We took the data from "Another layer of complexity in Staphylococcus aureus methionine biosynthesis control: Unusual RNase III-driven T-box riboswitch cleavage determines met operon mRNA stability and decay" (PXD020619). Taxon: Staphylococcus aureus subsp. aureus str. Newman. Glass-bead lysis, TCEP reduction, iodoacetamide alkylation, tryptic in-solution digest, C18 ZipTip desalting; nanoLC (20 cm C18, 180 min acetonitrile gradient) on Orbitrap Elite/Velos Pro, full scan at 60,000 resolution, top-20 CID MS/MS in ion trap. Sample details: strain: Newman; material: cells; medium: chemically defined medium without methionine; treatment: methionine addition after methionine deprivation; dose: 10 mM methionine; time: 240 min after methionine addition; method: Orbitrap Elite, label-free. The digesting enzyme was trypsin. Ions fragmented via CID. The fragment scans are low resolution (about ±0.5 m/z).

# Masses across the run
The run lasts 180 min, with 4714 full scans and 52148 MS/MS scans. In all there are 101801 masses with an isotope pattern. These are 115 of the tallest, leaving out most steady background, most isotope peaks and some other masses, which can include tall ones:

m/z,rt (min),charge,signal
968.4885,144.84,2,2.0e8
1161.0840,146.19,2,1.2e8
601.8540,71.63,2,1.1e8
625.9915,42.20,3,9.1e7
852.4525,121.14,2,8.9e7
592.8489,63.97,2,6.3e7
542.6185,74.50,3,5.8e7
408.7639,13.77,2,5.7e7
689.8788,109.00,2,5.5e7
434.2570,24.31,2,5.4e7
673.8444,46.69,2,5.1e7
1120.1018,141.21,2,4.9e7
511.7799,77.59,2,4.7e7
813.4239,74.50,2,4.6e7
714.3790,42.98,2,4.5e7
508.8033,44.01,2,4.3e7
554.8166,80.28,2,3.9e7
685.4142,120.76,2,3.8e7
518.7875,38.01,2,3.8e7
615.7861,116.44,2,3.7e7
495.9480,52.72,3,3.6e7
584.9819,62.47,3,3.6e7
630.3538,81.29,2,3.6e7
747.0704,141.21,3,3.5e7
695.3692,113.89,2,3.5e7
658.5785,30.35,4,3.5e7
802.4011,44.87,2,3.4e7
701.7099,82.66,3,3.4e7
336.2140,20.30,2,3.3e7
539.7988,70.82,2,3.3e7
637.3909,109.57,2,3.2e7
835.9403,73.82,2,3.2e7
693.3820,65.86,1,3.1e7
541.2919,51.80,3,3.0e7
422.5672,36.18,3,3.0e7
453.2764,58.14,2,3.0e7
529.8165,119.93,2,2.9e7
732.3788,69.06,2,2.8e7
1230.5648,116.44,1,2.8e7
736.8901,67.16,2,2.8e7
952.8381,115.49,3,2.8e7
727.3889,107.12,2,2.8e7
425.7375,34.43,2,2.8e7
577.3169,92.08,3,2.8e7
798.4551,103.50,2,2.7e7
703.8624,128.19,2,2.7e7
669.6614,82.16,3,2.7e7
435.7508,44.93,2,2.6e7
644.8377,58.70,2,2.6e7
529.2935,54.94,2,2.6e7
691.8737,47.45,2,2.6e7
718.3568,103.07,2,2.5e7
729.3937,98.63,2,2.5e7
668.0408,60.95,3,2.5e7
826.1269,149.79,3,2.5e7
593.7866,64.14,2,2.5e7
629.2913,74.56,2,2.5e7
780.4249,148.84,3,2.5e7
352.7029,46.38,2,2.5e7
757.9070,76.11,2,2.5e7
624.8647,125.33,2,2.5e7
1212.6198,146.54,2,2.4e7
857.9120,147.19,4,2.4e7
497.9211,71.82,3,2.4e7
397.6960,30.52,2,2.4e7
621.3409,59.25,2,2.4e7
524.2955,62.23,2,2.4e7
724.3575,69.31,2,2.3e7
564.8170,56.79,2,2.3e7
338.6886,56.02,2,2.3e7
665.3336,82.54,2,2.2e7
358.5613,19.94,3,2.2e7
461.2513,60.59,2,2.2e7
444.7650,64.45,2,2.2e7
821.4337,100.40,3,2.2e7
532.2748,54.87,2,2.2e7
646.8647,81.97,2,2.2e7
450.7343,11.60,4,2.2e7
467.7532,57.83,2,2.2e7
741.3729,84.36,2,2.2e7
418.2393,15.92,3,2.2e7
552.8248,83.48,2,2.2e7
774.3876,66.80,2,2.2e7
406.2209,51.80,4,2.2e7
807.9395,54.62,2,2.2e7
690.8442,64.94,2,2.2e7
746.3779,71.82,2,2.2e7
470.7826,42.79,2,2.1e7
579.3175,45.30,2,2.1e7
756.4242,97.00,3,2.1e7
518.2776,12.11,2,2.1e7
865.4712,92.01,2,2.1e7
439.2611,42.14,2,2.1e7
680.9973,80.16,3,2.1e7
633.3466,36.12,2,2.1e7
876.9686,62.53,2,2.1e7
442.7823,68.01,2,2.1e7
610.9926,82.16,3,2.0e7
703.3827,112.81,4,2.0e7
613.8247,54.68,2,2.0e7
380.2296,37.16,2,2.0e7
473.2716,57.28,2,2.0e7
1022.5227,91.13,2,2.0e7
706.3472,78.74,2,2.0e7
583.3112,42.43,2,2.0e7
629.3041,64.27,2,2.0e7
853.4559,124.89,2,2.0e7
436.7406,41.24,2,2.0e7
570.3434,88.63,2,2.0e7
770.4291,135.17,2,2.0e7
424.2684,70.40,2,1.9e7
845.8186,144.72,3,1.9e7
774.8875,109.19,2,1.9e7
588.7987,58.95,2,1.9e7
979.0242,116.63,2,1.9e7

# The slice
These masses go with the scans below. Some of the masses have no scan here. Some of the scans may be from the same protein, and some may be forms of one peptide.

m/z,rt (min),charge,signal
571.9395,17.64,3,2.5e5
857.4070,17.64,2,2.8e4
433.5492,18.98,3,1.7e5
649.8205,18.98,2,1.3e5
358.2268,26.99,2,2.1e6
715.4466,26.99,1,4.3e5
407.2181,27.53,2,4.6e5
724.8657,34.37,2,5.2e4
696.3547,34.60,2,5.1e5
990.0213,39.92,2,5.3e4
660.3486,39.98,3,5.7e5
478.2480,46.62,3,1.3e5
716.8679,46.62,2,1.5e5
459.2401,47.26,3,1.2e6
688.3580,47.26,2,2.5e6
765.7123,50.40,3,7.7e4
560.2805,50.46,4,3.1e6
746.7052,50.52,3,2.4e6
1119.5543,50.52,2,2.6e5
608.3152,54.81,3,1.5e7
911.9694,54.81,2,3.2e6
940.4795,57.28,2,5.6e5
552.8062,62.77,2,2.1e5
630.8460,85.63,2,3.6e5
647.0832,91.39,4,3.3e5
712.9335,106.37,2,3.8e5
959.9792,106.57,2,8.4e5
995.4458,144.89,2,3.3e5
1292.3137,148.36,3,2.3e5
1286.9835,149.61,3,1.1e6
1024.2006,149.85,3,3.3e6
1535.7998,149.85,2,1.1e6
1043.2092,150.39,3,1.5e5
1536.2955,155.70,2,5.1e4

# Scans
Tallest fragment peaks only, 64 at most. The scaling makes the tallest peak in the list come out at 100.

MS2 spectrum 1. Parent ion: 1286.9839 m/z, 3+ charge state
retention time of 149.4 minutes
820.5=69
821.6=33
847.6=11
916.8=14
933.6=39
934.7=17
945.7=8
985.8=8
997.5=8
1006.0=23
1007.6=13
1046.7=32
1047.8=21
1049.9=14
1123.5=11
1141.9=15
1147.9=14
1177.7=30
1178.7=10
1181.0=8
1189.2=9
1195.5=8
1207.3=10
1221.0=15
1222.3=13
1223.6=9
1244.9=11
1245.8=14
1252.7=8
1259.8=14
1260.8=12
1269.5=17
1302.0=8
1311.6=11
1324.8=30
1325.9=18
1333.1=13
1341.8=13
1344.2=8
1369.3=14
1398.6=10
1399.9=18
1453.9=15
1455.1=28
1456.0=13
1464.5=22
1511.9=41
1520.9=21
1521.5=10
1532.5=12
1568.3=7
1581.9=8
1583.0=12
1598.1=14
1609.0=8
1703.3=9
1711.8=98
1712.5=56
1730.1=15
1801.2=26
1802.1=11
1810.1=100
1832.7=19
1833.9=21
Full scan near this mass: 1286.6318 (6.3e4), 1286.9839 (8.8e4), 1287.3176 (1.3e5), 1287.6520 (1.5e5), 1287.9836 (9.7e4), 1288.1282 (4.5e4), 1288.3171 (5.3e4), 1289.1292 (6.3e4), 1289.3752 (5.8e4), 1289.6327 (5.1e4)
Peptide matches:
* QLPVPMMNIVNGGSHSDAPIAFQ(+0.98)EFMILPVGATTFK (50%)
* QLPVPMMNIVN(+0.98)GGSHSDAPIAFQEFMILPVGATTFK (30%)
Explained peaks under the best match: 820.5 is y8, 821.6 is y8 13C, 933.6 is y9, 934.7 is y9 13C, 1006.0 is y18(2+), 1007.6 is b9-17, 1046.7 is y10, 1047.8 is y10 13C, 1177.7 is y11, 1178.7 is y11 13C, 1311.6 is y25(2+), 1324.8 is y12, 1325.9 is y12 13C, 1341.8 is b25(2+), 1453.9 is y13, 1583.0 is y14, 1711.8 is y32(2+), 1730.1 is y15

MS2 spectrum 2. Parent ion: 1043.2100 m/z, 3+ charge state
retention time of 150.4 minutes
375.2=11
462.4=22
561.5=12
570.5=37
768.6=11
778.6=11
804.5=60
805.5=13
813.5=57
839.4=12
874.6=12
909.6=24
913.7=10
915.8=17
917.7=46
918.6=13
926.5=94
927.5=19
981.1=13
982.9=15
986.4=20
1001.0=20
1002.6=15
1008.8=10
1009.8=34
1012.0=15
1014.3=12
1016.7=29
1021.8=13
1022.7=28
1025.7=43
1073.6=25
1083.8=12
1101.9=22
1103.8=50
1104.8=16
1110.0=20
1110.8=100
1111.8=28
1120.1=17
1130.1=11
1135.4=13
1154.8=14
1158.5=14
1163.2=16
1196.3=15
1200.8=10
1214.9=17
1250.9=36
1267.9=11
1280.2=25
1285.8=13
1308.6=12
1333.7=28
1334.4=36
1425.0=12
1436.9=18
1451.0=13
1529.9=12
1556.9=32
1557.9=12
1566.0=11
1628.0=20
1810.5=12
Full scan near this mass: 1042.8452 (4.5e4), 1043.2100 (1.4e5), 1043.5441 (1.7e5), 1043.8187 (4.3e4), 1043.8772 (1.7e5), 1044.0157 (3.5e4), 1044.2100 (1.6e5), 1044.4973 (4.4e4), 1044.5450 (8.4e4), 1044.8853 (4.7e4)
Peptide matches:
* (+57.02)-AVENVNEIIAPEIIEGEFSVLDQVSIDK (70%)
Explained peaks: 375.2 is y3, 462.4 is y4, 561.5 is y5, 570.5 is b5, 804.5 is y7, 805.5 is y7 13C, 813.5 is b7, 909.6 is b8-17, 917.7 is y8, 918.6 is y8 13C, 926.5 is b8, 927.5 is b8 13C, 1009.8 is y18(2+), 1016.7 is y9, 1022.7 is b9-17, 1101.9 is y20(2+), 1103.8 is y10, 1104.8 is y10 13C, 1110.8 is b10, 1111.8 is b10 13C, 1158.5 is y21(2+), 1250.9 is y11, 1333.7 is b24(2+), 1425.0 is b26-18(2+), 1436.9 is y13, 1451.0 is y26(2+), 1566.0 is y14

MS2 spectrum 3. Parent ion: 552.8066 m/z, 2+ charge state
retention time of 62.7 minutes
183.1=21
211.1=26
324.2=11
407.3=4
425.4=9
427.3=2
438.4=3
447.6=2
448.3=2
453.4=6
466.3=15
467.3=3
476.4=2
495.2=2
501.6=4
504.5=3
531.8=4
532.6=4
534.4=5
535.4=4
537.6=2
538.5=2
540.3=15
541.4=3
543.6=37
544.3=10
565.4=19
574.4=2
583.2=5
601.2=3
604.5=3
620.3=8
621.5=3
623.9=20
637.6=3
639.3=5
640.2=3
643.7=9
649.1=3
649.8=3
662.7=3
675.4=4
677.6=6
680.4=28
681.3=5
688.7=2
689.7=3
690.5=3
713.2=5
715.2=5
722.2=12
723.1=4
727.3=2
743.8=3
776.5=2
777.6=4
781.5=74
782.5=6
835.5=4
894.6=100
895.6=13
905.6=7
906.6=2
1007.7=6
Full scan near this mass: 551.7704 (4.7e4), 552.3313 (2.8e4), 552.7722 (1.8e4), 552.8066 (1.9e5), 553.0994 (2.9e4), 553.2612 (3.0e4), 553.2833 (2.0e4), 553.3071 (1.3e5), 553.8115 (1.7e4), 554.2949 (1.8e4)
Peptide matches: unidentified

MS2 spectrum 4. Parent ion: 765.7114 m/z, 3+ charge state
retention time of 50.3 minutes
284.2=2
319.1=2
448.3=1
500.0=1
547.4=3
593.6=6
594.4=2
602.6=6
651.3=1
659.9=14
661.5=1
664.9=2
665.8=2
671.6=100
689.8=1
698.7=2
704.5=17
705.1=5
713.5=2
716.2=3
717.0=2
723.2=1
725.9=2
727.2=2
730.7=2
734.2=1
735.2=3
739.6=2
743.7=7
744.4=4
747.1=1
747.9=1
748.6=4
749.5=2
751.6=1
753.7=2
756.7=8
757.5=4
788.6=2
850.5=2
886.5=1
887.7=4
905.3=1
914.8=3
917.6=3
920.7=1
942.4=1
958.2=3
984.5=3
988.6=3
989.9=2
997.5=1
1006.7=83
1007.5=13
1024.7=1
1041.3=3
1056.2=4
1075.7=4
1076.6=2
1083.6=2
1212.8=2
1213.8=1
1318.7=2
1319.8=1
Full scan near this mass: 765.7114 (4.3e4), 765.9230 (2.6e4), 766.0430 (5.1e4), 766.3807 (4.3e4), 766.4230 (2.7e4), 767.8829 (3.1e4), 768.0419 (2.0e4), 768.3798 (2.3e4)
Peptide matches:
* ALVPSGASTGEH(+57.02)EAVELRDGDK (10%)
* ALVPSGASTGEHEAVELRD(+57.02)GDK (5%)
* ALVPSGASTGEHEAVELRDGD(+57.02)K (5%)
* ALVPSGASTGEHEAVE(+57.02)LRDGDK (5%)
Explained peaks under the best match: 659.9 is b19(3+), 671.6 is y19(3+), 704.5 is y20(3+), 756.7 is y13(2+), 958.2 is y18(2+), 984.5 is y9-18, 1006.7 is y19(2+), 1056.2 is y20(2+)

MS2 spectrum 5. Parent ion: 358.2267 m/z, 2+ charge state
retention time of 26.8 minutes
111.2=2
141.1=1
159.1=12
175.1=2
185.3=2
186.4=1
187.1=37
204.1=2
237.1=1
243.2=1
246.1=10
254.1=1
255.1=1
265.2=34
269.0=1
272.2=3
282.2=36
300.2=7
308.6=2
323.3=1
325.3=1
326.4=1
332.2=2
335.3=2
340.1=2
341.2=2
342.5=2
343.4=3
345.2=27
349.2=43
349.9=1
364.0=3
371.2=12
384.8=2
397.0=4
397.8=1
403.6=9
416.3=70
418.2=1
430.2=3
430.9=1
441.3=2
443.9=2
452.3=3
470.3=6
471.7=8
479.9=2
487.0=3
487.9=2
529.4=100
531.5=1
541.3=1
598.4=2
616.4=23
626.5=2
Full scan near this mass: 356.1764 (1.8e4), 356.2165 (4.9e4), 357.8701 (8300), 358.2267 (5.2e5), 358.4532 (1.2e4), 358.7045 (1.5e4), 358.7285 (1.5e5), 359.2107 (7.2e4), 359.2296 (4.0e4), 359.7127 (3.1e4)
Peptide matches:
* VSIAVAR (99%)
Explained peaks: 159.1 is a2, 175.1 is y1, 187.1 is b2, 246.1 is y2, 265.2 is y5(2+), 272.2 is a3, 282.2 is b3-18, 300.2 is b3, 345.2 is y3, 349.2 is parent-18(2+), 371.2 is b4, 416.3 is y4, 452.3 is b5-18, 470.3 is b5, 529.4 is y5, 598.4 is y6-18, 616.4 is y6

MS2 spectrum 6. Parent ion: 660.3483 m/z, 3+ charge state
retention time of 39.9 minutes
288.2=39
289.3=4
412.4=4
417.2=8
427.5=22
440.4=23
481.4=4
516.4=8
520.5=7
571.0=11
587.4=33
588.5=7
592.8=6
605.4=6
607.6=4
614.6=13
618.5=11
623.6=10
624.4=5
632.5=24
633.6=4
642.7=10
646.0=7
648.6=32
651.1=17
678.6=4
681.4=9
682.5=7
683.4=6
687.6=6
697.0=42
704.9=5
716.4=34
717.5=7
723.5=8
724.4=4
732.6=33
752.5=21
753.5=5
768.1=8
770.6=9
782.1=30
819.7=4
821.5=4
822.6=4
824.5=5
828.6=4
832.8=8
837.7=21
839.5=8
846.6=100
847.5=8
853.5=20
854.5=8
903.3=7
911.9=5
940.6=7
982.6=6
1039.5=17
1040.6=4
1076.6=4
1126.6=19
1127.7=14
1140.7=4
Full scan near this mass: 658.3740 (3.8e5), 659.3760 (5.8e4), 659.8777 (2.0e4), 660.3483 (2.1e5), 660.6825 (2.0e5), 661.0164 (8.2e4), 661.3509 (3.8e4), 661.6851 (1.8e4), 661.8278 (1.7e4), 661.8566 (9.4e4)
Peptide matches:
* RALVPSGASTGEHEAVELR (99%)
Explained peaks: 288.2 is y2, 412.4 is a4, 417.2 is y3, 427.5 is y7(2+), 440.4 is b4, 516.4 is y4, 571.0 is y10(2+), 587.4 is y5, 588.5 is y5 13C, 614.6 is y11(2+), 632.5 is b13(2+), 678.6 is y13(2+), 681.4 is b7, 697.0 is b14(2+), 716.4 is y6, 717.5 is y6 13C, 723.5 is b15-18(2+), 732.6 is b15(2+), 752.5 is b8, 753.5 is b8 13C, 770.6 is y15(2+), 782.1 is b16(2+), 821.5 is b9-18, 839.5 is b9, 846.6 is b17(2+), 853.5 is y7, 854.5 is y7 13C, 911.9 is y18(2+), 940.6 is b10, 982.6 is y8, 1039.5 is y9, 1040.6 is y9 13C, 1126.6 is b12, 1127.7 is b12 13C, 1140.7 is y10

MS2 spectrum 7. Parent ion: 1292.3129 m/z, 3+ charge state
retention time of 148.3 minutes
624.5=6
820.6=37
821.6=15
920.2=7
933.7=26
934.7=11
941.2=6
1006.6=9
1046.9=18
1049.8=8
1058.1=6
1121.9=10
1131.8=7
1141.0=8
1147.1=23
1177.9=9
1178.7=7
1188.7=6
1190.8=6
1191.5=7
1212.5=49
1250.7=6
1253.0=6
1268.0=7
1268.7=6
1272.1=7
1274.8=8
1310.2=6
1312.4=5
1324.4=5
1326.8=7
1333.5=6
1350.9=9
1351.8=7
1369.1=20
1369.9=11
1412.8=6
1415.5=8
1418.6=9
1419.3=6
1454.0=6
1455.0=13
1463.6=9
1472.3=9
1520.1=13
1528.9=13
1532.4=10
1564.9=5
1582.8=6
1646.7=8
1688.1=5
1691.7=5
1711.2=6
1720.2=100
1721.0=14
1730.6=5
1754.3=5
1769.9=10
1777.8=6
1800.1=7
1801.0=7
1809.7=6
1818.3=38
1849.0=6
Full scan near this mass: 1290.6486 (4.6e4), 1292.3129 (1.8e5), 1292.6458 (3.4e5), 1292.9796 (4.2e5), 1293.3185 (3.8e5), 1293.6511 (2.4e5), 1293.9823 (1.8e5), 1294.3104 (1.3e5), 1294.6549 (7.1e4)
Peptide matches:
* QLPVPMM(+15.99)NIVNGGSHSDAPIAFQ(+0.98)EFMILPVGATTFK (40%)
* QLPVPM(+15.99)MNIVNGGSHSDAPIAFQ(+0.98)EFMILPVGATTFK (35%)
* QLPVPM(+15.99)MNIVN(+0.98)GGSHSDAPIAFQEFMILPVGATTFK (10%)
Explained peaks under the best match: 624.5 is y6, 820.6 is y8, 821.6 is y8 13C, 933.7 is y9, 934.7 is y9 13C, 1046.9 is y10, 1141.0 is y32-18(3+), 1177.9 is y11, 1178.7 is y11 13C, 1350.9 is b13-17, 1351.8 is b13-17 13C, 1369.1 is y26(2+), 1415.5 is b26(2+), 1418.6 is y27(2+), 1454.0 is y13, 1455.0 is b14, 1564.9 is y14-18

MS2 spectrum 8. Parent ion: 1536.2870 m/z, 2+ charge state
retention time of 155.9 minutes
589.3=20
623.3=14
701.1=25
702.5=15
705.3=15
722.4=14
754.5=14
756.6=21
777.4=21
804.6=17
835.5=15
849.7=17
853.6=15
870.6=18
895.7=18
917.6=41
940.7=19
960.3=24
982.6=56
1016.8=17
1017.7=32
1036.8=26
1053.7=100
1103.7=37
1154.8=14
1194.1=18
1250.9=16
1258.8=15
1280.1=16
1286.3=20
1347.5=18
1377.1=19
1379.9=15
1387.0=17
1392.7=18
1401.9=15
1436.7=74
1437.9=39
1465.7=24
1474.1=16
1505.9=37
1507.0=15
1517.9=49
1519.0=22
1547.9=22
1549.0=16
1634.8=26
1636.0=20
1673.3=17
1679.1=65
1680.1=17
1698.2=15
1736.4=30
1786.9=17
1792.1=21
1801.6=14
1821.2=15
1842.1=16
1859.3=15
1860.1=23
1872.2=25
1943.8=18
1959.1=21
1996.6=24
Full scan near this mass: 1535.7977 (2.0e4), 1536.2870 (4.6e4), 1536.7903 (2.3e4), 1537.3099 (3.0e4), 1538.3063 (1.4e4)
Peptide matches:
* AVENVNEIIAPEIIEGEFSVLDQVSIDK as its M+1 isotope (90%)
Explained peaks: 756.6 is b7, 804.6 is y7, 917.6 is y8, 982.6 is b9, 1016.8 is y9, 1036.8 is b10-17, 1053.7 is b10, 1103.7 is y10, 1250.9 is y11, 1379.9 is y12, 1392.7 is b13, 1436.7 is y13, 1505.9 is b14, 1507.0 is b14 13C, 1547.9 is y14-18, 1549.0 is y14-18 13C, 1634.8 is b15, 1636.0 is b15 13C, 1679.1 is y15, 1680.1 is y15 13C, 1792.1 is y16, 1821.2 is b17

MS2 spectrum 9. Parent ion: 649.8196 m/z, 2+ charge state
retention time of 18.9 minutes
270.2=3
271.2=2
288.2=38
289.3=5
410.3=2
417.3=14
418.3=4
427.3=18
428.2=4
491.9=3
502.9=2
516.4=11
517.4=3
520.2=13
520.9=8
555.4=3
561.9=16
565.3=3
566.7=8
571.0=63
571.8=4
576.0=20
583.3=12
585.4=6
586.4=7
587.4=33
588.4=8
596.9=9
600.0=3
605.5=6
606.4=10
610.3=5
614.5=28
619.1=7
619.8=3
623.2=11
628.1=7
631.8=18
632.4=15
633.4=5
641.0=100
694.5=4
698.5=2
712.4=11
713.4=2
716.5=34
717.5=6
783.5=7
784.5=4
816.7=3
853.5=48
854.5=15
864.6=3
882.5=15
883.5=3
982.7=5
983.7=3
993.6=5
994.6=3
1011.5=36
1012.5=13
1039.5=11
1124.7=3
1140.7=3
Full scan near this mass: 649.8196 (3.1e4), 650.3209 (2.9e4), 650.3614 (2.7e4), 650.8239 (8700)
Against scan 6, this peptide measures about 680.40 Da lighter. Recurring here: that scan's y6, y7, y7(2+), y8, y9, y10, y10(2+) and y11(2+).
Peptide matches:
* ASTGEHEAVELR (99%)
Explained peaks: 270.2 is y2-18, 288.2 is y2, 417.3 is y3, 427.3 is y7(2+), 491.9 is y8(2+), 516.4 is y4, 517.4 is y4 13C, 520.2 is y9(2+), 561.9 is y10-18(2+), 565.3 is b6-18, 571.0 is y10(2+), 583.3 is b6, 587.4 is y5, 588.4 is y5 13C, 614.5 is y11(2+), 641.0 is parent-18(2+), 698.5 is y6-18, 712.4 is b7, 713.4 is b7 13C, 716.5 is y6, 717.5 is y6 13C, 853.5 is y7, 854.5 is y7 13C, 864.6 is b9-18, 882.5 is b9, 883.5 is b9 13C, 982.7 is y8, 983.7 is y8 13C, 993.6 is b10-18, 994.6 is b10-18 13C, 1011.5 is b10, 1012.5 is b10 13C, 1039.5 is y9, 1124.7 is b11, 1140.7 is y10

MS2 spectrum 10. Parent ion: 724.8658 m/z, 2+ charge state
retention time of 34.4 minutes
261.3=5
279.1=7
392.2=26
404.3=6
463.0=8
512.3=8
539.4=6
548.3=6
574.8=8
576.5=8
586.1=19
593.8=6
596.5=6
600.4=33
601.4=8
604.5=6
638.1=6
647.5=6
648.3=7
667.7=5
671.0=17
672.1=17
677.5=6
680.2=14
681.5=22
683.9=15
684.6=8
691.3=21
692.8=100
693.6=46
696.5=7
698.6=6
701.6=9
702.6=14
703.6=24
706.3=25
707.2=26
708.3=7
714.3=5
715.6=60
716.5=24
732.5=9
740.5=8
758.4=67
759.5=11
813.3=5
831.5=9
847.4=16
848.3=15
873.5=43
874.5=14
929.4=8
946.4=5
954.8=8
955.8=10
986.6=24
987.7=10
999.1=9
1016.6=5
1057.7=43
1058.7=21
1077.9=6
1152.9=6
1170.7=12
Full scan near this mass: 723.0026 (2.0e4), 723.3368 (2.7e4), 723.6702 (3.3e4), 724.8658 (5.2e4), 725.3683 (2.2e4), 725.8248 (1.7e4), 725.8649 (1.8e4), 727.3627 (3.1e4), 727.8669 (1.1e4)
Peptide matches:
* M(+15.99)MIALDGTPNK(+57.02)GK (40%)
* MM(+15.99)IALDGTPNK(+57.02)GK (25%)
* M(+15.99)MIALDGTPNKGK(+57.02) (5%)
Explained peaks under the best match: 279.1 is b2, 392.2 is b3, 548.3 is a5, 586.1 is y11(2+), 600.4 is y5, 601.4 is y5 13C, 691.3 is b6, 715.6 is parent-18(2+), 740.5 is y7-18, 758.4 is y7, 759.5 is y7 13C, 831.5 is b8-18, 873.5 is y8, 874.5 is y8 13C, 946.4 is b9, 986.6 is y9, 987.7 is y9 13C, 1057.7 is y10, 1058.7 is y10 13C, 1170.7 is y11

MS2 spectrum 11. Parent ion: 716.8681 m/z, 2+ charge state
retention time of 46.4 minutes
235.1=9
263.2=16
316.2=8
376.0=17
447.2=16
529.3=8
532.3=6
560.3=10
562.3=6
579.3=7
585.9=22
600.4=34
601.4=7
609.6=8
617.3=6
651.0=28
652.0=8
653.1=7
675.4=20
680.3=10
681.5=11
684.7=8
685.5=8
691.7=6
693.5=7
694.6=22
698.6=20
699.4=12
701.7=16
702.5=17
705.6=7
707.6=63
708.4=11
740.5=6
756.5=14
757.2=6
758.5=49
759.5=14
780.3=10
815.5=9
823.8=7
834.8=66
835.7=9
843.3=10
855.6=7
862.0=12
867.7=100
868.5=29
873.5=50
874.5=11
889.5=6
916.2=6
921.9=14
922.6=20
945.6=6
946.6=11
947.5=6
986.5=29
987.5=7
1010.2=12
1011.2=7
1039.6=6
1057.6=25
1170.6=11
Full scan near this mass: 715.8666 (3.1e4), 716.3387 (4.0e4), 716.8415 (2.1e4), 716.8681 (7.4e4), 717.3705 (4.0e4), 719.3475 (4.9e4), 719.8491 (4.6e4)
Peptide matches:
* MMIALDGTPNK(+57.02)GK (65%)
* MMIALDGTPNKGK(+57.02) (5%)
Explained peaks under the best match: 235.1 is a2, 263.2 is b2, 447.2 is b4, 529.3 is y10(2+), 532.3 is a5, 560.3 is b5, 585.9 is y11(2+), 600.4 is y5, 601.4 is y5 13C, 675.4 is b6, 707.6 is parent-18(2+), 740.5 is y7-18, 758.5 is y7, 759.5 is y7 13C, 855.6 is y8-18, 873.5 is y8, 874.5 is y8 13C, 986.5 is y9, 987.5 is y9 13C, 1039.6 is y10-18, 1057.6 is y10, 1170.6 is y11

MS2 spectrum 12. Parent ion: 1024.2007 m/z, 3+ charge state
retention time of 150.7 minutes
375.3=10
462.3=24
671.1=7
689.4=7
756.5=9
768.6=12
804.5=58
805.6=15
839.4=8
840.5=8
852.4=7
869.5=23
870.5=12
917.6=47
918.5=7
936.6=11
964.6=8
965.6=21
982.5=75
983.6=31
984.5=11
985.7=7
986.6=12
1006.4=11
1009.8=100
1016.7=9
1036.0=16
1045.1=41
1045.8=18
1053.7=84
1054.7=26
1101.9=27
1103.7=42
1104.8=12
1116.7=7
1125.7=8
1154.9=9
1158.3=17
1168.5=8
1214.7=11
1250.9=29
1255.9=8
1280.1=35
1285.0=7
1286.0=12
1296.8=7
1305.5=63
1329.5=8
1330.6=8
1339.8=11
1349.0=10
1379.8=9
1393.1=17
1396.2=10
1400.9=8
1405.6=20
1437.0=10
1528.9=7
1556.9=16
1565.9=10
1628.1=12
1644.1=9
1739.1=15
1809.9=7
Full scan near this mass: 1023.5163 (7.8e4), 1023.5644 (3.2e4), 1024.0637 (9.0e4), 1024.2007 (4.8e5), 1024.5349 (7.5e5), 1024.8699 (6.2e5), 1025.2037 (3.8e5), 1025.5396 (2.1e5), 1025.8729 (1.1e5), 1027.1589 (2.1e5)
Peptide matches:
* AVENVNEIIAPEIIEGEFSVLDQVSIDK (99%)
Explained peaks: 375.3 is y3, 462.3 is y4, 689.4 is y6, 756.5 is b7, 804.5 is y7, 805.6 is y7 13C, 852.4 is b8-17, 869.5 is b8, 870.5 is b8 13C, 917.6 is y8, 918.5 is y8 13C, 964.6 is b9-18, 965.6 is b9-17, 982.5 is b9, 983.6 is b9 13C, 1009.8 is y18(2+), 1016.7 is y9, 1045.1 is y19(2+), 1053.7 is b10, 1054.7 is b10 13C, 1101.9 is y20(2+), 1103.7 is y10, 1104.8 is y10 13C, 1158.3 is y21(2+), 1250.9 is y11, 1255.9 is b23(2+), 1280.1 is y23(2+), 1305.5 is b24(2+), 1329.5 is y24(2+), 1339.8 is b25-18(2+), 1349.0 is b25(2+), 1379.8 is y12, 1396.2 is b26-18(2+), 1405.6 is b26(2+), 1437.0 is y13, 1565.9 is y14

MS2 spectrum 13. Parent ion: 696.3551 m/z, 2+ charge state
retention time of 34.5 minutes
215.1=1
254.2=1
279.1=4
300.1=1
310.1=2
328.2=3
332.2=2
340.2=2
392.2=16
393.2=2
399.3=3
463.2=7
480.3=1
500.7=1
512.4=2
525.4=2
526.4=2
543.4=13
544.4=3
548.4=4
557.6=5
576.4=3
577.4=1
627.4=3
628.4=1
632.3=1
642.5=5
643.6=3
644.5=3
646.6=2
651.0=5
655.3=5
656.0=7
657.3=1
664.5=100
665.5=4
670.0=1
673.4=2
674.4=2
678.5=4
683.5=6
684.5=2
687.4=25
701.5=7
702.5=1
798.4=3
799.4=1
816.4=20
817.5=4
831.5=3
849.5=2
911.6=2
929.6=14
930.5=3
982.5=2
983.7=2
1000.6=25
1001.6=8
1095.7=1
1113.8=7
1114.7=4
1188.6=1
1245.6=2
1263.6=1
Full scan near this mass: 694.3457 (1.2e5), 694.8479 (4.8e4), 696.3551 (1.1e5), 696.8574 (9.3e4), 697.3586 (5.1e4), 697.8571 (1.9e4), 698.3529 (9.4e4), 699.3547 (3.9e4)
Peptide matches:
* M(+15.99)MIALDGTPNKGK (60%)
* MM(+15.99)IALDGTPNKGK (40%)
Explained peaks under the best match: 279.1 is b2, 332.2 is y3, 392.2 is b3, 393.2 is b3 13C, 463.2 is b4, 543.4 is y5, 544.4 is y5 13C, 576.4 is b5, 577.4 is b5 13C, 627.4 is y6-17, 628.4 is y6-17 13C, 644.5 is y6, 683.5 is y7-18, 687.4 is parent-18(2+), 701.5 is y7, 702.5 is y7 13C, 798.4 is y8-18, 816.4 is y8, 817.5 is y8 13C, 831.5 is b8-18, 849.5 is b8, 911.6 is y9-18, 929.6 is y9, 930.5 is y9 13C, 982.5 is y10-18, 983.7 is y10-18 13C, 1000.6 is y10, 1001.6 is y10 13C, 1095.7 is y11-18, 1113.8 is y11, 1114.7 is y11 13C, 1188.6 is b11, 1245.6 is b12

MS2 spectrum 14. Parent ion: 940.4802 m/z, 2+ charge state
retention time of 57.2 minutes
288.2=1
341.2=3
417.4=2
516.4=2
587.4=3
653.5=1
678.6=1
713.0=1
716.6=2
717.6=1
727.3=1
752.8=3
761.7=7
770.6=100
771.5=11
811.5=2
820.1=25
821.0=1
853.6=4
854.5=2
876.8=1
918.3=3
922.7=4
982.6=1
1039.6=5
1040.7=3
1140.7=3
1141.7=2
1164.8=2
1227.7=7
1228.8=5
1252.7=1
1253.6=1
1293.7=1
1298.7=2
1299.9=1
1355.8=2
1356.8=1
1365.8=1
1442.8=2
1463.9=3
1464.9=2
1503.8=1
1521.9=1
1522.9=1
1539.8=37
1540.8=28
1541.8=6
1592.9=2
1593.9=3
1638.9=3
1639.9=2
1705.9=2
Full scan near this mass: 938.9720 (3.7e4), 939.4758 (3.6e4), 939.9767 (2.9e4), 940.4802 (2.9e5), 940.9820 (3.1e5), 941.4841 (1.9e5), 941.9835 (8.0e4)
Compared with scan 6, the neutral mass is about 99.08 Da lighter. Recurring here: scan 6's y3, y4, y5, y7, y8, y9, y10 and y15(2+). Moved by the same mass: that scan's b4 to 341.2 (b3 here), b8 to 653.5 (b7 here).
Peptide matches:
* (+57.02)-ALVPSGASTGEHEAVELR (85%)
Explained peaks: 341.2 is b3, 417.4 is y3, 516.4 is y4, 587.4 is y5, 653.5 is b7, 761.7 is y15-18(2+), 770.6 is y15(2+), 820.1 is y16(2+), 853.6 is y7, 854.5 is y7 13C, 982.6 is y8, 1039.6 is y9, 1040.7 is y9 13C, 1140.7 is y10, 1141.7 is y10 13C, 1227.7 is y11, 1228.8 is y11 13C, 1293.7 is b13, 1355.8 is y13, 1356.8 is y13 13C, 1463.9 is b15, 1464.9 is b15 13C, 1539.8 is y15, 1540.8 is y15 13C, 1592.9 is b16, 1593.9 is b16 13C, 1638.9 is y16, 1639.9 is y16 13C, 1705.9 is b17

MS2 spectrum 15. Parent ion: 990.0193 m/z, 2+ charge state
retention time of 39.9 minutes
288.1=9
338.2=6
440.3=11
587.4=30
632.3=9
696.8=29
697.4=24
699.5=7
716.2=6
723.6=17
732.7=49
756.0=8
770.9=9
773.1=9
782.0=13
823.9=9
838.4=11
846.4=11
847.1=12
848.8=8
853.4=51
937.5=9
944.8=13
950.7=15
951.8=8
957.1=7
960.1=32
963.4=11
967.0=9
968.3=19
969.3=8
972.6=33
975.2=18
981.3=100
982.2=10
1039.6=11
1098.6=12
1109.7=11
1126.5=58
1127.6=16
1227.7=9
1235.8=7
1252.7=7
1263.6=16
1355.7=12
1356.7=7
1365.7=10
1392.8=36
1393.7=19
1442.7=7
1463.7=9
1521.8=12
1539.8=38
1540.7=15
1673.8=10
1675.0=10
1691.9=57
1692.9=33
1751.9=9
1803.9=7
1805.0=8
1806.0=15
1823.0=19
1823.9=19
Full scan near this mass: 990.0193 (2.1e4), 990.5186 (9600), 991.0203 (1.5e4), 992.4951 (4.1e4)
The same neutral mass as scan 6, in a different charge state and at about the same time. Recurring here: scan 6's b13(2+), b15(2+), b16(2+), b17(2+), y2, y5, y7 and y9.
Peptide matches:
* RALVPSGASTGEHEAVELR (99%)
Explained peaks: 288.1 is y2, 440.3 is b4, 587.4 is y5, 632.3 is b13(2+), 699.5 is y6-17, 732.7 is b15(2+), 782.0 is b16(2+), 846.4 is b17(2+), 853.4 is y7, 981.3 is parent-18(2+), 1039.6 is y9, 1098.6 is a12, 1126.5 is b12, 1127.6 is b12 13C, 1227.7 is y11, 1235.8 is a13, 1263.6 is b13, 1355.7 is y13, 1356.7 is y13 13C, 1392.8 is b14, 1393.7 is b14 13C, 1442.7 is y14, 1463.7 is b15, 1521.8 is y15-18, 1539.8 is y15, 1540.7 is y15 13C, 1673.8 is b17-18, 1691.9 is b17, 1692.9 is b17 13C, 1751.9 is y17, 1805.0 is b18, 1806.0 is y18-17, 1823.0 is y18, 1823.9 is y18 13C

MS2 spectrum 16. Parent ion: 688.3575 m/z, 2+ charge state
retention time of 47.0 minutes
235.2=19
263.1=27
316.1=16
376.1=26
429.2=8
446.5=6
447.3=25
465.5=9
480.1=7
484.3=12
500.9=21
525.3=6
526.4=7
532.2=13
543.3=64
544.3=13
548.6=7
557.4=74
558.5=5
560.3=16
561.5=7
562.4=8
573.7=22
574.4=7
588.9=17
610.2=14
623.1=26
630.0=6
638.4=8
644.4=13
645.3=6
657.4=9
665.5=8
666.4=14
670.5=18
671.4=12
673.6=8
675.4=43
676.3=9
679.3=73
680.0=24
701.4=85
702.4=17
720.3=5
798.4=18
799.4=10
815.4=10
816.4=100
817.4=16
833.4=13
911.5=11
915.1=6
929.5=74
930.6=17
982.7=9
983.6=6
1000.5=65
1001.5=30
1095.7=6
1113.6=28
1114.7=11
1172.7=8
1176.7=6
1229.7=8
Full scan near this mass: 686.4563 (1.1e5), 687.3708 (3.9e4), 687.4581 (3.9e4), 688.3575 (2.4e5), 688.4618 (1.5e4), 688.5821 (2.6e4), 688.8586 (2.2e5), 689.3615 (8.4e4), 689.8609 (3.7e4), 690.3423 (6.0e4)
Peptide matches:
* MMIALDGTPNKGK (99%)
Explained peaks: 235.2 is a2, 263.1 is b2, 376.1 is b3, 447.3 is b4, 465.5 is y9(2+), 500.9 is y10(2+), 525.3 is y5-18, 526.4 is y5-17, 532.2 is a5, 543.3 is y5, 544.3 is y5 13C, 557.4 is y11(2+), 560.3 is b5, 623.1 is y12(2+), 644.4 is y6, 645.3 is y6 13C, 657.4 is b6-18, 675.4 is b6, 676.3 is b6 13C, 679.3 is parent-18(2+), 701.4 is y7, 702.4 is y7 13C, 798.4 is y8-18, 815.4 is b8-18, 816.4 is y8, 817.4 is y8 13C, 833.4 is b8, 911.5 is y9-18, 929.5 is y9, 930.6 is y9 13C, 1000.5 is y10, 1001.5 is y10 13C, 1095.7 is y11-18, 1113.6 is y11, 1114.7 is y11 13C, 1172.7 is b11, 1229.7 is b12

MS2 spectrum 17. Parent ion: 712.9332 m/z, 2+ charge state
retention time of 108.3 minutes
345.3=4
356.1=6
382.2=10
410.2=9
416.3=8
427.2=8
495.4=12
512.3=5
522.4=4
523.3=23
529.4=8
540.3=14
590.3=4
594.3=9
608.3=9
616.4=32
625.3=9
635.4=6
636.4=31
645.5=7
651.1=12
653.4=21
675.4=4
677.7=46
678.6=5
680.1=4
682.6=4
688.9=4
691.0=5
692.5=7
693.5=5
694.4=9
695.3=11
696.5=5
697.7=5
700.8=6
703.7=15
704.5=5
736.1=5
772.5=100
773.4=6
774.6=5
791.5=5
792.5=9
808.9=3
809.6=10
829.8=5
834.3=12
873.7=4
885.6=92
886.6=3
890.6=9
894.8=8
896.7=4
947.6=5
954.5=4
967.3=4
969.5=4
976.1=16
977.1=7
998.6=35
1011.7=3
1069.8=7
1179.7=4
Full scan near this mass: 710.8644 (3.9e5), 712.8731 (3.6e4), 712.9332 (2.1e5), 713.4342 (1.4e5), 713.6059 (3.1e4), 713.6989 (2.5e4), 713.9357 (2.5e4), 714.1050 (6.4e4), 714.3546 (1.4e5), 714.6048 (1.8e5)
Compared with scan 5, this peptide measures about 709.41 Da heavier. Shared peaks include scan 5's y3, y4, y5 and y6. Shifted by that mass: scan 5's b2 to 896.7 (b10 here), b5 to 1179.7 (b13 here).
Peptide matches:
* LGANAILGVSIAVAR (99%)
Explained peaks: 345.3 is y3, 410.2 is b5-17, 416.3 is y4, 427.2 is b5, 522.4 is b6-18, 523.3 is b6-17, 529.4 is y5, 540.3 is b6, 616.4 is y6, 635.4 is b7-18, 636.4 is b7-17, 653.4 is b7, 692.5 is b8-18, 772.5 is y8, 773.4 is y8 13C, 791.5 is b9-18, 792.5 is b9-17, 809.6 is b9, 885.6 is y9, 886.6 is y9 13C, 896.7 is b10, 998.6 is y10, 1069.8 is y11, 1179.7 is b13

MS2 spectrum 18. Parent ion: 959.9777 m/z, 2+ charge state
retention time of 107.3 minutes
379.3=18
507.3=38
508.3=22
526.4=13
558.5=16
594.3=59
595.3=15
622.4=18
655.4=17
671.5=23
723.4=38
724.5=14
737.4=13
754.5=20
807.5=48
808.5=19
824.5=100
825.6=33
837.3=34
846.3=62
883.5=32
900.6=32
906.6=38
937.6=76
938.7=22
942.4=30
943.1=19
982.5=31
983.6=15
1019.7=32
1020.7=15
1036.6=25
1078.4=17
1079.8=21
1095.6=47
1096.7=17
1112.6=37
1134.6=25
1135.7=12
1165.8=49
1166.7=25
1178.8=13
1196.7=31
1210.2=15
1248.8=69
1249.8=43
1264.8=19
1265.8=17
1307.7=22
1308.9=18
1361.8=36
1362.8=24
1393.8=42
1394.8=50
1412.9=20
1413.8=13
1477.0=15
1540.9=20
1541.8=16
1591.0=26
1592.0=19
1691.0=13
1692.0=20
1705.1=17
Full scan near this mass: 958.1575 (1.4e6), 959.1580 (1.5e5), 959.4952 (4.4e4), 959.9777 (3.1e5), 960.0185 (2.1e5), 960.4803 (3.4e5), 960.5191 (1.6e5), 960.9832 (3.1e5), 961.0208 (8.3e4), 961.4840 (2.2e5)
Peptide matches:
* (+57.02)-GNPTVEVEVLTESGAFGR (70%)
Explained peaks: 379.3 is y3, 507.3 is y5, 526.4 is b5, 594.3 is y6, 595.3 is y6 13C, 655.4 is b6, 723.4 is y7, 724.5 is y7 13C, 737.4 is b7-17, 754.5 is b7, 824.5 is y8, 825.6 is y8 13C, 846.3 is y16(2+), 883.5 is b8, 937.6 is y9, 938.7 is y9 13C, 982.5 is b9, 983.6 is b9 13C, 1036.6 is y10, 1095.6 is b10, 1096.7 is b10 13C, 1165.8 is y11, 1166.7 is y11 13C, 1178.8 is b11-18, 1196.7 is b11, 1264.8 is y12, 1265.8 is y12 13C, 1307.7 is b12-18, 1393.8 is y13, 1412.9 is b13, 1413.8 is b13 13C, 1540.9 is b15, 1541.8 is b15 13C, 1691.0 is y16

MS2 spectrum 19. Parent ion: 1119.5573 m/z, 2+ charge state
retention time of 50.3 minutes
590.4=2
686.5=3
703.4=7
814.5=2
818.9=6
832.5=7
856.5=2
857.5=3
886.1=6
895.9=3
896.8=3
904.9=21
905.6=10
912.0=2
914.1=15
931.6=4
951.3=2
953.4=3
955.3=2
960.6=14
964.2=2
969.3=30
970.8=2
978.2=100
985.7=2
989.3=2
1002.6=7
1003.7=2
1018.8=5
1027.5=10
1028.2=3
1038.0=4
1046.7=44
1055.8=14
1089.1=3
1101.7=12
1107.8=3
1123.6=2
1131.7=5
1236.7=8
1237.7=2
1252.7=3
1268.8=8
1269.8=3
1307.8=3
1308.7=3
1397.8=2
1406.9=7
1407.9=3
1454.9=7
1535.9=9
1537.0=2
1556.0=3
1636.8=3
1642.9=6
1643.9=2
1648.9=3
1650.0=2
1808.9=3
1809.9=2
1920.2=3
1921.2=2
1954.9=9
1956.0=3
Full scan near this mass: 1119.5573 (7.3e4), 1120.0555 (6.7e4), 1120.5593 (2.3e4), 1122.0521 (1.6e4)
Peptide matches:
* ALVPSGASTGEHEAVELRDGDK (99%)
Explained peaks: 590.4 is y5, 686.5 is y6-17, 703.4 is y6, 814.5 is y7-18, 832.5 is y7, 857.5 is y16(2+), 886.1 is y17(2+), 931.6 is y8, 960.6 is b19(2+), 969.3 is y19-18(2+), 970.8 is b11, 978.2 is y19(2+), 1002.6 is y9, 1003.7 is y9 13C, 1027.5 is y20(2+), 1046.7 is b21(2+), 1107.8 is b12, 1131.7 is y10, 1236.7 is b13, 1237.7 is b13 13C, 1268.8 is y11, 1269.8 is y11 13C, 1307.8 is b14, 1308.7 is b14 13C, 1397.8 is y12, 1406.9 is b15, 1407.9 is b15 13C, 1454.9 is y13, 1535.9 is b16, 1537.0 is b16 13C, 1556.0 is y14, 1642.9 is y15, 1643.9 is y15 13C, 1648.9 is b17, 1650.0 is b17 13C, 1920.2 is b19, 1921.2 is b19 13C, 1954.9 is y19, 1956.0 is y19 13C

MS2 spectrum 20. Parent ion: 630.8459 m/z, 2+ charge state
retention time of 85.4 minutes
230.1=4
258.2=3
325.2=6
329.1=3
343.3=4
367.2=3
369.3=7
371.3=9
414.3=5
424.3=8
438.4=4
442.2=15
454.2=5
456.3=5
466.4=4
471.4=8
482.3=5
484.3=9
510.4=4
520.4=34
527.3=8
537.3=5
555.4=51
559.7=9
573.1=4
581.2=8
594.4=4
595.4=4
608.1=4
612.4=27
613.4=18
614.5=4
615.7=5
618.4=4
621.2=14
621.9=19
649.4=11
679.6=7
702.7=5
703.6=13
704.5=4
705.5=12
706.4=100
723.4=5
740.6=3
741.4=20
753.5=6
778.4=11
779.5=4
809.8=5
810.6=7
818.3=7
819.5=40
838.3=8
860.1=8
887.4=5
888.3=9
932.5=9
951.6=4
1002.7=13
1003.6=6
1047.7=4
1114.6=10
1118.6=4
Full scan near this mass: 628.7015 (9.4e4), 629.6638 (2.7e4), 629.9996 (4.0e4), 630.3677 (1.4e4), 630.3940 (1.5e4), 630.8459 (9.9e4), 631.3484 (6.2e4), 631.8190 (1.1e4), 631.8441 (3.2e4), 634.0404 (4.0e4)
Peptide matches:
* AAADLLGQ(+0.98)PLYK (99%)
Explained peaks: 329.1 is b4, 414.3 is a5, 424.3 is b5-18, 442.2 is b5, 520.4 is y4, 537.3 is b6-18, 555.4 is b6, 559.7 is y10(2+), 594.4 is b7-18, 612.4 is b7, 621.9 is parent-18(2+), 649.4 is y5, 706.4 is y6, 723.4 is b8-18, 741.4 is b8, 819.5 is y7, 838.3 is b9, 932.5 is y8, 951.6 is b10, 1047.7 is y9, 1114.6 is b11, 1118.6 is y10

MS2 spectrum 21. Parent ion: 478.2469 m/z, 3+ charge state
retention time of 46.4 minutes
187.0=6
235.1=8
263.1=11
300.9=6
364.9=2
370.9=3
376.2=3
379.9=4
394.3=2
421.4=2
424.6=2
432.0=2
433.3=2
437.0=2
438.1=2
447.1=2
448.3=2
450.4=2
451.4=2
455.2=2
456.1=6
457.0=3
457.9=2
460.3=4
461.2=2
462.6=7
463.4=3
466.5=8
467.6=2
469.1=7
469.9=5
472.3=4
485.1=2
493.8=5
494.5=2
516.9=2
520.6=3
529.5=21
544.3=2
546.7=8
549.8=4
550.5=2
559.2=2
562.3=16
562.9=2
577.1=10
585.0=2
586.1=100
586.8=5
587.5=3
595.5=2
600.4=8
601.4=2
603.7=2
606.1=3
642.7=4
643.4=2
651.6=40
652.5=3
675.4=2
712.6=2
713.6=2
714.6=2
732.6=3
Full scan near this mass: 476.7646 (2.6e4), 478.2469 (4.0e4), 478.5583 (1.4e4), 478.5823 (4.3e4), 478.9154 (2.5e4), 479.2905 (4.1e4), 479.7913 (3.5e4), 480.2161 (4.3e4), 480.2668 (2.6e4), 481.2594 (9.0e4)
Compared with scan 16, this peptide measures about 57.02 Da heavier. The peaks in common include that scan's b2, b3 and b6. Moved by the same mass, divided by the ion's charge: scan 16's y5 to 600.4, y9(2+) to 493.8, y10(2+) to 529.5, y11(2+) to 586.1, y12(2+) to 651.6.
Peptide matches:
* MMIALDGTPNK(+57.02)GK (55%)
* MMIALDGTPNKGK(+57.02) (15%)
Explained peaks under the best match: 235.1 is a2, 263.1 is b2, 376.2 is b3, 379.9 is y7(2+), 493.8 is y9(2+), 529.5 is y10(2+), 577.1 is y11-18(2+) or y11-17(2+), 586.1 is y11(2+), 600.4 is y5, 601.4 is y5 13C, 651.6 is y12(2+), 675.4 is b6

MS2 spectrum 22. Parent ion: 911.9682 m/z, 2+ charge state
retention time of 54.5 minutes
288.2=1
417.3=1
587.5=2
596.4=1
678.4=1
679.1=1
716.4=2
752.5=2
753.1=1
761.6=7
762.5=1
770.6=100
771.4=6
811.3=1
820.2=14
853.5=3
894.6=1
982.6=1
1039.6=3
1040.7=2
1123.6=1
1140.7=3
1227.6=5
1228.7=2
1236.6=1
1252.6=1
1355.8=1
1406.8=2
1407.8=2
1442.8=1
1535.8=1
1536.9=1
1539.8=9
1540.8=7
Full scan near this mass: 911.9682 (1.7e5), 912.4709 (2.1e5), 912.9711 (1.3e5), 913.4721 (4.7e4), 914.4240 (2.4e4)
Compared with scan 14, the neutral mass is about 57.02 Da lighter. Shared peaks include that scan's y7, y8, y9, y10, y11, y15, y15(2+) and y16(2+). Shifted by that mass: that scan's b7 to 596.4, b13 to 1236.6, b16 to 1535.8.
Peptide matches:
* ALVPSGASTGEHEAVELR (99%)
Explained peaks: 587.5 is y5, 596.4 is b7, 716.4 is y6, 761.6 is y15-18(2+), 770.6 is y15(2+), 820.2 is y16(2+), 853.5 is y7, 982.6 is y8, 1039.6 is y9, 1040.7 is y9 13C, 1140.7 is y10, 1227.6 is y11, 1228.7 is y11 13C, 1236.6 is b13, 1535.8 is b16, 1536.9 is b16 13C, 1539.8 is y15, 1540.8 is y15 13C

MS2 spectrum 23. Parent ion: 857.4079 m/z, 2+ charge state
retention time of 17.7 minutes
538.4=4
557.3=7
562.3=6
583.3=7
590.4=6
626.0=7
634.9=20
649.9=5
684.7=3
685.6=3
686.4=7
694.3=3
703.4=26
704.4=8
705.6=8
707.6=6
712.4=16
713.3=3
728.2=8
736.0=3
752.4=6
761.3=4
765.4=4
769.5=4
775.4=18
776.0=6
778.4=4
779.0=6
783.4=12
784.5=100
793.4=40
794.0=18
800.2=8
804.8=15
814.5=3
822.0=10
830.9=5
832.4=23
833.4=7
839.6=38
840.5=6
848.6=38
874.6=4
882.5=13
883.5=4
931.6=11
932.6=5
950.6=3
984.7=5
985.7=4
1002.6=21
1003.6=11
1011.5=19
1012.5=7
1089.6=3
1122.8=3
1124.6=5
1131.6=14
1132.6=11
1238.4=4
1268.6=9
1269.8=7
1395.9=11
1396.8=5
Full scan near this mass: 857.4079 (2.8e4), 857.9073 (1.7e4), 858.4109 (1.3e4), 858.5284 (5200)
Compared with scan 9, the neutral mass is about 415.18 Da heavier. The peaks in common include scan 9's b6, b7, b9, b10 and b11. Shifted by that mass: scan 9's y2 to 703.4 (y6 here), y3 to 832.4 (y7 here), y4 to 931.6 (y8 here), y5 to 1002.6 (y9 here), y6 to 1131.6 (y10 here).
Peptide matches:
* ASTGEHEAVELRDGDK (99%)
Explained peaks: 583.3 is b6, 590.4 is y5, 634.9 is y11(2+), 686.4 is y6-17, 694.3 is b7-18, 703.4 is y6, 704.4 is y6 13C, 712.4 is b7, 713.3 is b7 13C, 728.2 is y13(2+), 765.4 is b8-18, 778.4 is y14(2+), 783.4 is b8, 784.5 is b15(2+), 814.5 is y7-18, 822.0 is y15(2+), 832.4 is y7, 833.4 is y7 13C, 848.6 is parent-18(2+), 882.5 is b9, 883.5 is b9 13C, 931.6 is y8, 932.6 is y8 13C, 984.7 is y9-18, 985.7 is y9-18 13C, 1002.6 is y9, 1003.6 is y9 13C, 1011.5 is b10, 1012.5 is b10 13C, 1124.6 is b11, 1131.6 is y10, 1132.6 is y10 13C, 1268.6 is y11, 1269.8 is y11 13C, 1395.9 is b13, 1396.8 is b13 13C

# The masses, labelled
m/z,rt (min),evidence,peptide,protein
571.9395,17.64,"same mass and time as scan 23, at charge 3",ASTGEHEAVELRDGDK,eno
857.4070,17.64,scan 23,ASTGEHEAVELRDGDK,eno
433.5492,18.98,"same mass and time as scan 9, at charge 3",ASTGEHEAVELR,eno
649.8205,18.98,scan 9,ASTGEHEAVELR,eno
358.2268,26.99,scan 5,VSIAVAR,eno
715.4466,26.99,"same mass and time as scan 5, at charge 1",VSIAVAR,eno
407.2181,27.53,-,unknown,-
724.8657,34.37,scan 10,M(+15.99)MIALDGTPNK(+57.02)GK (only a guess),"eno, if the peptide is right"
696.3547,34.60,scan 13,M(+15.99)MIALDGTPNKGK (site uncertain),eno
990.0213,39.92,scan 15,RALVPSGASTGEHEAVELR,eno
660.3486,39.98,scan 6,RALVPSGASTGEHEAVELR,eno
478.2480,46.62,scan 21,MMIALDGTPNK(+57.02)GK (uncertain),"eno, if the peptide is right"
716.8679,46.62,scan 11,MMIALDGTPNK(+57.02)GK (uncertain),"eno, if the peptide is right"
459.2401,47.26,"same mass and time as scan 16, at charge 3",MMIALDGTPNKGK,eno
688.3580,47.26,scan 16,MMIALDGTPNKGK,eno
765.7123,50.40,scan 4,ALVPSGASTGEH(+57.02)EAVELRDGDK (only a guess),"eno, if the peptide is right"
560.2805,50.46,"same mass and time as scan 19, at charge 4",ALVPSGASTGEHEAVELRDGDK,eno
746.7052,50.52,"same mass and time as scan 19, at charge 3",ALVPSGASTGEHEAVELRDGDK,eno
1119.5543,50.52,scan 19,ALVPSGASTGEHEAVELRDGDK,eno
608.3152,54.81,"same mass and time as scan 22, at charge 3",ALVPSGASTGEHEAVELR,eno
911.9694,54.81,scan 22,ALVPSGASTGEHEAVELR,eno
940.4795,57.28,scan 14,(+57.02)-ALVPSGASTGEHEAVELR,eno
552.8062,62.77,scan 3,unknown,-
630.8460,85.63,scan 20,AAADLLGQ(+0.98)PLYK,eno
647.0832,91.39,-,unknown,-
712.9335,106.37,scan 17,LGANAILGVSIAVAR,eno
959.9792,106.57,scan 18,(+57.02)-GNPTVEVEVLTESGAFGR (uncertain),"eno, if the peptide is right"
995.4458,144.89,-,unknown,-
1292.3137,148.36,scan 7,QLPVPMM(+15.99)NIVNGGSHSDAPIAFQ(+0.98)EFMILPVGATTFK (site uncertain),eno
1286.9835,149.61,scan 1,QLPVPMMNIVNGGSHSDAPIAFQ(+0.98)EFMILPVGATTFK (uncertain),"eno, if the peptide is right"
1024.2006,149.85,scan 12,AVENVNEIIAPEIIEGEFSVLDQVSIDK,eno
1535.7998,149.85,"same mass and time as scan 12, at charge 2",AVENVNEIIAPEIIEGEFSVLDQVSIDK,eno
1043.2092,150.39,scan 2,(+57.02)-AVENVNEIIAPEIIEGEFSVLDQVSIDK (uncertain),"eno, if the peptide is right"
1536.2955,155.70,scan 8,AVENVNEIIAPEIIEGEFSVLDQVSIDK as its M+1 isotope,eno

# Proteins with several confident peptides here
- Scans 5, 6, 7, 8, 9, 12, 13, 14, 15, 16, 17, 19, 20, 22 and 23: 11 peptides of Enolase (eno, A6QF85). These scans cover residues 34-56, 67-134 and 143-178 of its 434 residues. Scans 1, 2, 4, 10, 11, 18 and 21 may belong here too.